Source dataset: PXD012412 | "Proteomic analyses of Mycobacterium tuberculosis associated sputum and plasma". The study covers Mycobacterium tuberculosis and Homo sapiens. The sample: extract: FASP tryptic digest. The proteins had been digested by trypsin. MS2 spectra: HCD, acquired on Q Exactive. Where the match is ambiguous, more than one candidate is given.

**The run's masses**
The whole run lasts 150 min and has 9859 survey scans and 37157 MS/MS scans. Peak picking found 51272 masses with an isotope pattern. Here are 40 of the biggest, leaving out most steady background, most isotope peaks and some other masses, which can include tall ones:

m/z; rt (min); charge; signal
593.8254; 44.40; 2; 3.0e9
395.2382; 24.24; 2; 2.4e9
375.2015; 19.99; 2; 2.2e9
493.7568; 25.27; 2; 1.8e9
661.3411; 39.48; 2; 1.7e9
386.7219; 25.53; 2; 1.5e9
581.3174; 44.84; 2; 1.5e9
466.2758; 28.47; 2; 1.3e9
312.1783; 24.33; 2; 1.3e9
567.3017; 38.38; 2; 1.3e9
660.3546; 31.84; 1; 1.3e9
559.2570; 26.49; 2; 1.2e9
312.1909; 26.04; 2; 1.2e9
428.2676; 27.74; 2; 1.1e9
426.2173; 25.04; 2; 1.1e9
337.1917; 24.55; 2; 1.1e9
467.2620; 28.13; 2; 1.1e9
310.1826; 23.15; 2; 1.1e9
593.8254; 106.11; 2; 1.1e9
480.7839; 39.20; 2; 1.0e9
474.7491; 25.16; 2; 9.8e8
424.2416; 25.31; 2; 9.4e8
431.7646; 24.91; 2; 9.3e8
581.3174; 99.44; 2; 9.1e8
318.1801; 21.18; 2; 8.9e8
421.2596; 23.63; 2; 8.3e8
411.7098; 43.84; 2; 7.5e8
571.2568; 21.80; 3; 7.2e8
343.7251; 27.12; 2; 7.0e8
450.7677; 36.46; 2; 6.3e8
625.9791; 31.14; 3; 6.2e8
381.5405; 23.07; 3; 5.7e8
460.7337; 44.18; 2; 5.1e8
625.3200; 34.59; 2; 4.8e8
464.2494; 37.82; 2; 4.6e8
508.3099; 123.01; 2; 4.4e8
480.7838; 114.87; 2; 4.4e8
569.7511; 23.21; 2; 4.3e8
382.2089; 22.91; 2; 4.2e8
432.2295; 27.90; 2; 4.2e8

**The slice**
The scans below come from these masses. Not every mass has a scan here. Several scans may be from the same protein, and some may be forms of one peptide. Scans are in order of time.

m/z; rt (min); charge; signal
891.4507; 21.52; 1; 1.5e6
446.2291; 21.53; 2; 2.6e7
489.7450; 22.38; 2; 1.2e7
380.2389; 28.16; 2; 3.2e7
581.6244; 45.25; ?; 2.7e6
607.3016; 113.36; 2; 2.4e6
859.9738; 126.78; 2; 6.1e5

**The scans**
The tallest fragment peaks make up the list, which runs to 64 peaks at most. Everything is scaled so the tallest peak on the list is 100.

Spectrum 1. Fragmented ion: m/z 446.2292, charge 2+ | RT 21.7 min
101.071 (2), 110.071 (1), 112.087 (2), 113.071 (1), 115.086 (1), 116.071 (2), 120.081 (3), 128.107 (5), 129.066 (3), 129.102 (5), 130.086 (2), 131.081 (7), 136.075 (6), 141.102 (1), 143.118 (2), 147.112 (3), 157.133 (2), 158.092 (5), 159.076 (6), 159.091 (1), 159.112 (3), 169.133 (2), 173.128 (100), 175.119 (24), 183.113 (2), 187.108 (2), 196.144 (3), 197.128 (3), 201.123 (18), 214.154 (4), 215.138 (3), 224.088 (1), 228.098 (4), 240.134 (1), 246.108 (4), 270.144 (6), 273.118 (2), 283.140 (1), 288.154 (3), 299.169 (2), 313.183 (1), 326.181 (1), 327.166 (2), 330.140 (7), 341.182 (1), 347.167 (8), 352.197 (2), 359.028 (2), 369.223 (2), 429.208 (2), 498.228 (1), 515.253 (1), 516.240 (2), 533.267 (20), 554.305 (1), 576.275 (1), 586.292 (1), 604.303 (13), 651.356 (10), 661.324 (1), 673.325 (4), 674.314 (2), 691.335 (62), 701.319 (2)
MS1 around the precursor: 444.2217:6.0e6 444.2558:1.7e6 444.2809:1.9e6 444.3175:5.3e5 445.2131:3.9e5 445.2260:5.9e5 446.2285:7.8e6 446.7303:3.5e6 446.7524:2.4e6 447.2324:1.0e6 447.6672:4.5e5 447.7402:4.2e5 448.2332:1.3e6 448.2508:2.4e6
Leading candidate: SLSASVGDR
Match confidence: 0.99
Protein: Immunoglobulin kappa variable 1-27 (IGKV1-27, A0A075B6S5) (or a close relative)
Interpreted peaks:
m/z 112.087: imm. R-NH3
m/z 131.081: int(SA-CO)
m/z 158.092: y1-NH3
m/z 159.076: int(SA)
m/z 159.112: int(SV-CO)
m/z 173.128: a2
m/z 175.119: y1
m/z 183.113: b2-H2O
m/z 187.108: int(SV)
m/z 201.123: b2
m/z 228.098: int(SAS-H2O)
m/z 246.108: int(SAS)
m/z 270.144: b3-H2O
m/z 273.118: y2-NH3
m/z 288.154: b3
m/z 330.140: y3-NH3
m/z 341.182: b4-H2O
m/z 347.167: y3
m/z 429.208: y4-NH3
m/z 515.253: y5-H2O
m/z 516.240: y5-NH3
m/z 533.267: y5
m/z 586.292: y6-H2O
m/z 604.303: y6
m/z 673.325: y7-H2O
m/z 674.314: y7-NH3
m/z 691.335: y7

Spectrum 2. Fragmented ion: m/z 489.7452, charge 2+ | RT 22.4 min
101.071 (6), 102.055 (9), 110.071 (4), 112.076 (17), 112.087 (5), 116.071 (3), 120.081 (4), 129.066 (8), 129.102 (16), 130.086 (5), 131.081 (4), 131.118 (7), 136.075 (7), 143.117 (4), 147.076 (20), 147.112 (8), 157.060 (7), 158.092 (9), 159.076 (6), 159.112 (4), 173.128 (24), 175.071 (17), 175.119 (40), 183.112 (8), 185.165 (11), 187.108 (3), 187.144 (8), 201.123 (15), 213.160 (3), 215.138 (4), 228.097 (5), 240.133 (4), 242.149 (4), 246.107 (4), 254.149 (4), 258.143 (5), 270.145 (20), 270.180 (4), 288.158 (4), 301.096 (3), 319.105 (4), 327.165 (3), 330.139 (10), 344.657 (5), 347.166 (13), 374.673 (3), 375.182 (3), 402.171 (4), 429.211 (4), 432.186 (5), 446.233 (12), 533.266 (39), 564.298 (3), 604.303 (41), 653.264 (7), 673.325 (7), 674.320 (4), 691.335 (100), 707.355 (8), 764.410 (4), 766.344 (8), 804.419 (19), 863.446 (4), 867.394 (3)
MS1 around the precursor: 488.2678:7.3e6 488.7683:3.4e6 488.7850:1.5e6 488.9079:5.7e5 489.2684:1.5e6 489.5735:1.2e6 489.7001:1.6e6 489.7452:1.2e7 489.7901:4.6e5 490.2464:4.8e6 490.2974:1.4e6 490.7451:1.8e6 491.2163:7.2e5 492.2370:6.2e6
Relative to scan 1, the neutral mass is about 87.03 Da heavier. The peaks in common include scan 1's y1, y3, y6 and y7. Shifted by that mass: scan 1's b2 to 288.158 (b3 here).
Leading candidate: SSLSASVGDR
Match confidence: 0.99
Protein: Immunoglobulin kappa variable 1-27 (IGKV1-27, A0A075B6S5) (or a close relative)
Interpreted peaks:
m/z 112.087: imm. R-NH3
m/z 131.081: int(SA-CO)
m/z 147.076: a2
m/z 157.060: b2-H2O
m/z 158.092: y1-NH3
m/z 159.076: int(SA)
m/z 159.112: int(SV-CO)
m/z 173.128: int(SL-CO)
m/z 175.071: b2
m/z 175.119: y1
m/z 183.112: int(SL-H2O)
m/z 187.108: int(SV)
m/z 201.123: int(SL)
m/z 228.097: int(SAS-H2O)
m/z 240.133: int(ASV-H2O)
m/z 246.107: int(SAS)
m/z 258.143: int(ASV)
m/z 270.145: b3-H2O
m/z 288.158: b3
m/z 330.139: y3-NH3
m/z 347.166: y3
m/z 429.211: y4-NH3
m/z 604.303: y6
m/z 673.325: y7-H2O
m/z 691.335: y7
m/z 804.419: y8

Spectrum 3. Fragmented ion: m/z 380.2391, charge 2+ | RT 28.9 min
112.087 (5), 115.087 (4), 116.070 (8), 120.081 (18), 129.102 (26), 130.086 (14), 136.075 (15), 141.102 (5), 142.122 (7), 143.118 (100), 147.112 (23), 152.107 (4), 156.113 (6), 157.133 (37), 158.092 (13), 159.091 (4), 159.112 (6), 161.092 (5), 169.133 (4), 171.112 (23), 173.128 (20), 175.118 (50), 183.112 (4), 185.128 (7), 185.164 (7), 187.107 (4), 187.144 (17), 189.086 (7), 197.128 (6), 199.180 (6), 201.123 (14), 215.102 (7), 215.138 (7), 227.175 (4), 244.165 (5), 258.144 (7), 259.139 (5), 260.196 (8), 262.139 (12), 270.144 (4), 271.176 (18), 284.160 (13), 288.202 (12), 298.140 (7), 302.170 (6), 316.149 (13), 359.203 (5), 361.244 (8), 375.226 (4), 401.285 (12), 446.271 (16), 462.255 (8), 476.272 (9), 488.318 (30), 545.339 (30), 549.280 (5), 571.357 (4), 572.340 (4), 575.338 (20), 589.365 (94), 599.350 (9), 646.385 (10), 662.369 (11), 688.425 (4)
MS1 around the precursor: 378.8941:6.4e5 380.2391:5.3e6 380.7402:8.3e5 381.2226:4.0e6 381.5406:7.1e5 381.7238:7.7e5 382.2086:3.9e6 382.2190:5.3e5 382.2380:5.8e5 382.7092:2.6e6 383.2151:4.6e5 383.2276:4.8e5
Leading candidate: [Carbamidomethyl]-LSAKVGK
Match confidence: 0.40
Alternatives: something unlisted (confidence 0.60)
Protein: CLOCK-interacting pacemaker (CIPC, Q9C0C6), if the peptide is right
Interpreted peaks:
m/z 129.102: y1-H2O
m/z 130.086: y1-NH3
m/z 143.118: a1
m/z 147.112: y1
m/z 171.112: b1
m/z 187.107: y2-NH3
m/z 258.144: b2
m/z 571.357: y6-H2O
m/z 572.340: y6-NH3
m/z 589.365: y6

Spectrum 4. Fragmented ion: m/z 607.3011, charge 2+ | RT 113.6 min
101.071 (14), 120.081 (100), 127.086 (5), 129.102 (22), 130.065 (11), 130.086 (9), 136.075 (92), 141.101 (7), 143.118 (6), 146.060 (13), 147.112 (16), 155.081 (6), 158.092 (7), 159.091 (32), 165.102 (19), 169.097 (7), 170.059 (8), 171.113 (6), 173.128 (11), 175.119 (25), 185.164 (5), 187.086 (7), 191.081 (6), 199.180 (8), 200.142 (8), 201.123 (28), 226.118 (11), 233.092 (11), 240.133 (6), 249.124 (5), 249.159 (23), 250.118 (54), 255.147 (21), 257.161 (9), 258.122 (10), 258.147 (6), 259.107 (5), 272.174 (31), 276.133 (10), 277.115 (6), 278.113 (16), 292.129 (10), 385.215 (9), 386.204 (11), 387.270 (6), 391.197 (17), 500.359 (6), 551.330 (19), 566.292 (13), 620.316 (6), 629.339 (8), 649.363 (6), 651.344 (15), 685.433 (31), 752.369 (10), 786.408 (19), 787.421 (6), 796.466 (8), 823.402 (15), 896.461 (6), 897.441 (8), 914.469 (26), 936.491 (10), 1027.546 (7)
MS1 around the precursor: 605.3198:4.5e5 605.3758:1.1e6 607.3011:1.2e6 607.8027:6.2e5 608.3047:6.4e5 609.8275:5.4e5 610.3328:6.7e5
Leading candidate: NYLAWYQQK
Match confidence: 0.99
Protein: Immunoglobulin kappa variable 1-27 (IGKV1-27, A0A075B6S5) (or a close relative)
Interpreted peaks:
m/z 101.071: imm. Q
m/z 129.102: y1-H2O
m/z 130.086: y1-NH3
m/z 136.075: imm. Y
m/z 147.112: y1
m/z 159.091: imm. W
m/z 250.118: a2
m/z 257.161: y2-H2O
m/z 258.147: y2-NH3
m/z 278.113: b2
m/z 386.204: y3-NH3
m/z 391.197: b3
m/z 566.292: y4
m/z 752.369: y5
m/z 823.402: y6
m/z 936.491: y7

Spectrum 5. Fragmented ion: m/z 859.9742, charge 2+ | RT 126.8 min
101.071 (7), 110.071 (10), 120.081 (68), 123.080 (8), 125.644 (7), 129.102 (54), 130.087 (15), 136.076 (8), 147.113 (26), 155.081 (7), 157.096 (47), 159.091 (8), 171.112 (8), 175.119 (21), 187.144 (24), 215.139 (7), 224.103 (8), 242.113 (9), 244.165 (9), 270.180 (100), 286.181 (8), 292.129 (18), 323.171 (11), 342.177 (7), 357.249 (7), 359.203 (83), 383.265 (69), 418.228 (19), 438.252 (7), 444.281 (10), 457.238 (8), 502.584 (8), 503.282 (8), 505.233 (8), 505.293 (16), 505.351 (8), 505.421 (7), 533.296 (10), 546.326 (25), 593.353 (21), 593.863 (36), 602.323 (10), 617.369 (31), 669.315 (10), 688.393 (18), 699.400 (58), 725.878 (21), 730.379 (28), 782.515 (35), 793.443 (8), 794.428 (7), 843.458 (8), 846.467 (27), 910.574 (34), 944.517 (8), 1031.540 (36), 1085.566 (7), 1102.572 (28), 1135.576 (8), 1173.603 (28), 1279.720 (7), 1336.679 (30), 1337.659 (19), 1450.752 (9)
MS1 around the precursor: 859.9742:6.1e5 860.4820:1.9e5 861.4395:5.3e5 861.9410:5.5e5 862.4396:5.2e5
Leading candidate: [Carbamyl]-LLIYAASTLQSGVPSR
Match confidence: 0.90
Protein: Immunoglobulin kappa variable 1-27 (IGKV1-27, A0A075B6S5) (or a close relative)
Interpreted peaks:
m/z 101.071: imm. Q
m/z 129.102: a1
m/z 136.076: imm. Y
m/z 157.096: b1
m/z 175.119: y1
m/z 187.144: int(TL-CO)
m/z 215.139: int(TL)
m/z 270.180: b2
m/z 342.177: y3-NH3
m/z 359.203: y3
m/z 383.265: b3
m/z 546.326: b4
m/z 602.323: y6
m/z 617.369: b5
m/z 688.393: b6
m/z 730.379: y7
m/z 843.458: y8
m/z 944.517: y9
m/z 1031.540: y10
m/z 1085.566: y11-NH3
m/z 1102.572: y11
m/z 1173.603: y12
m/z 1336.679: y13

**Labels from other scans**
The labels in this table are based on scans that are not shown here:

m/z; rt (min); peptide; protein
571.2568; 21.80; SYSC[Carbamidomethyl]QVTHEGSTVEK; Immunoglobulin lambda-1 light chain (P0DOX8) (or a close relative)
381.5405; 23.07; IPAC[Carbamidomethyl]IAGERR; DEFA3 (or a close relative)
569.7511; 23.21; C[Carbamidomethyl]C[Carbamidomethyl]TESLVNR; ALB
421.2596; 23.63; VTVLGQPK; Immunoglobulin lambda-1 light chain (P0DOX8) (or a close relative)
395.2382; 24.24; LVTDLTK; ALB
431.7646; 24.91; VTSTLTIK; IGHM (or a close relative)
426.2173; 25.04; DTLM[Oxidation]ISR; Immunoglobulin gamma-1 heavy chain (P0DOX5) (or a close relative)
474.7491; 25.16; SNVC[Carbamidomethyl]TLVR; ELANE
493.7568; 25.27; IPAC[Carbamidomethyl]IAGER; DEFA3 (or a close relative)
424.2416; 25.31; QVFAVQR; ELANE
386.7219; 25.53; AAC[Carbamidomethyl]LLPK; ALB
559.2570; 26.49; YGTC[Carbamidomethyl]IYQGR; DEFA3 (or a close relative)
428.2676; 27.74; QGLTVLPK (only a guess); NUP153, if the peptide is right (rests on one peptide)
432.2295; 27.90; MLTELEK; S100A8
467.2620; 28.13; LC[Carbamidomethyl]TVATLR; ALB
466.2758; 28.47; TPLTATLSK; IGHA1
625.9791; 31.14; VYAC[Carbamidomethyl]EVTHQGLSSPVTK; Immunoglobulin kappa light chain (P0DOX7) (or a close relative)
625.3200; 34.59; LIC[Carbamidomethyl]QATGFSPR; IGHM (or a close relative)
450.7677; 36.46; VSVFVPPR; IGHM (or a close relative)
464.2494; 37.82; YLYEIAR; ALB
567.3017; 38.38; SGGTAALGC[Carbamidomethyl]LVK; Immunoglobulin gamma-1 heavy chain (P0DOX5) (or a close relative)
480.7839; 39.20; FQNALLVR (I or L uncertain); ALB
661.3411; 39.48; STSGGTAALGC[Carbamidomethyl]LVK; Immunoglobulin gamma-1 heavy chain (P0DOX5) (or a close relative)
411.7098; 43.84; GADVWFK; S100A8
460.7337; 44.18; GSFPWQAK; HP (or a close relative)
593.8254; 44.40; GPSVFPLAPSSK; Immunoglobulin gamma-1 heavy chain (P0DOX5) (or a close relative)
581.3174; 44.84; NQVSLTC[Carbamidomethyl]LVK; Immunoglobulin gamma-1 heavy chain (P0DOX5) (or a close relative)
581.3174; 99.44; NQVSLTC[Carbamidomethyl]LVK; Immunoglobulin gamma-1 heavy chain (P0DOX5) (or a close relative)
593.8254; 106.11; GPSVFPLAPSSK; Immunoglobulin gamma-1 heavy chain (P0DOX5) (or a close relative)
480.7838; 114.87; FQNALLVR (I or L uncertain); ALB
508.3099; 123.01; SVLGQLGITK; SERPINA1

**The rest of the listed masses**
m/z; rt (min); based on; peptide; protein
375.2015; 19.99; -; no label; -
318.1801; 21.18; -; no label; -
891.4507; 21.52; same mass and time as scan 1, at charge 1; SLSASVGDR; IGKV1-27 (or a close relative)
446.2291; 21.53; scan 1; SLSASVGDR; IGKV1-27 (or a close relative)
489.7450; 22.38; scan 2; SSLSASVGDR; IGKV1-27 (or a close relative)
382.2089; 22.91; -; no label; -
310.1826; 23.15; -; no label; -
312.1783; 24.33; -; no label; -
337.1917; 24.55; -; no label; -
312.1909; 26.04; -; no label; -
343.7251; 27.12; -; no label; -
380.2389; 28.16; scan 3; [Carbamidomethyl]-LSAKVGK (only a guess); CIPC, if the peptide is right
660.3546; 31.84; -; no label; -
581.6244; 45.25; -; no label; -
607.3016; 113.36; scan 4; NYLAWYQQK; IGKV1-27 (or a close relative)
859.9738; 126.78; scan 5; [Carbamyl]-LLIYAASTLQSGVPSR; IGKV1-27 (or a close relative)

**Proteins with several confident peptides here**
- Scans 1, 2, 4 and 5: 4 peptides of Immunoglobulin kappa variable 1-27 (IGKV1-27, A0A075B6S5). These scans cover residues 31-40, 53-61 and 68-83 of its 117 residues. Each could also come from a close relative.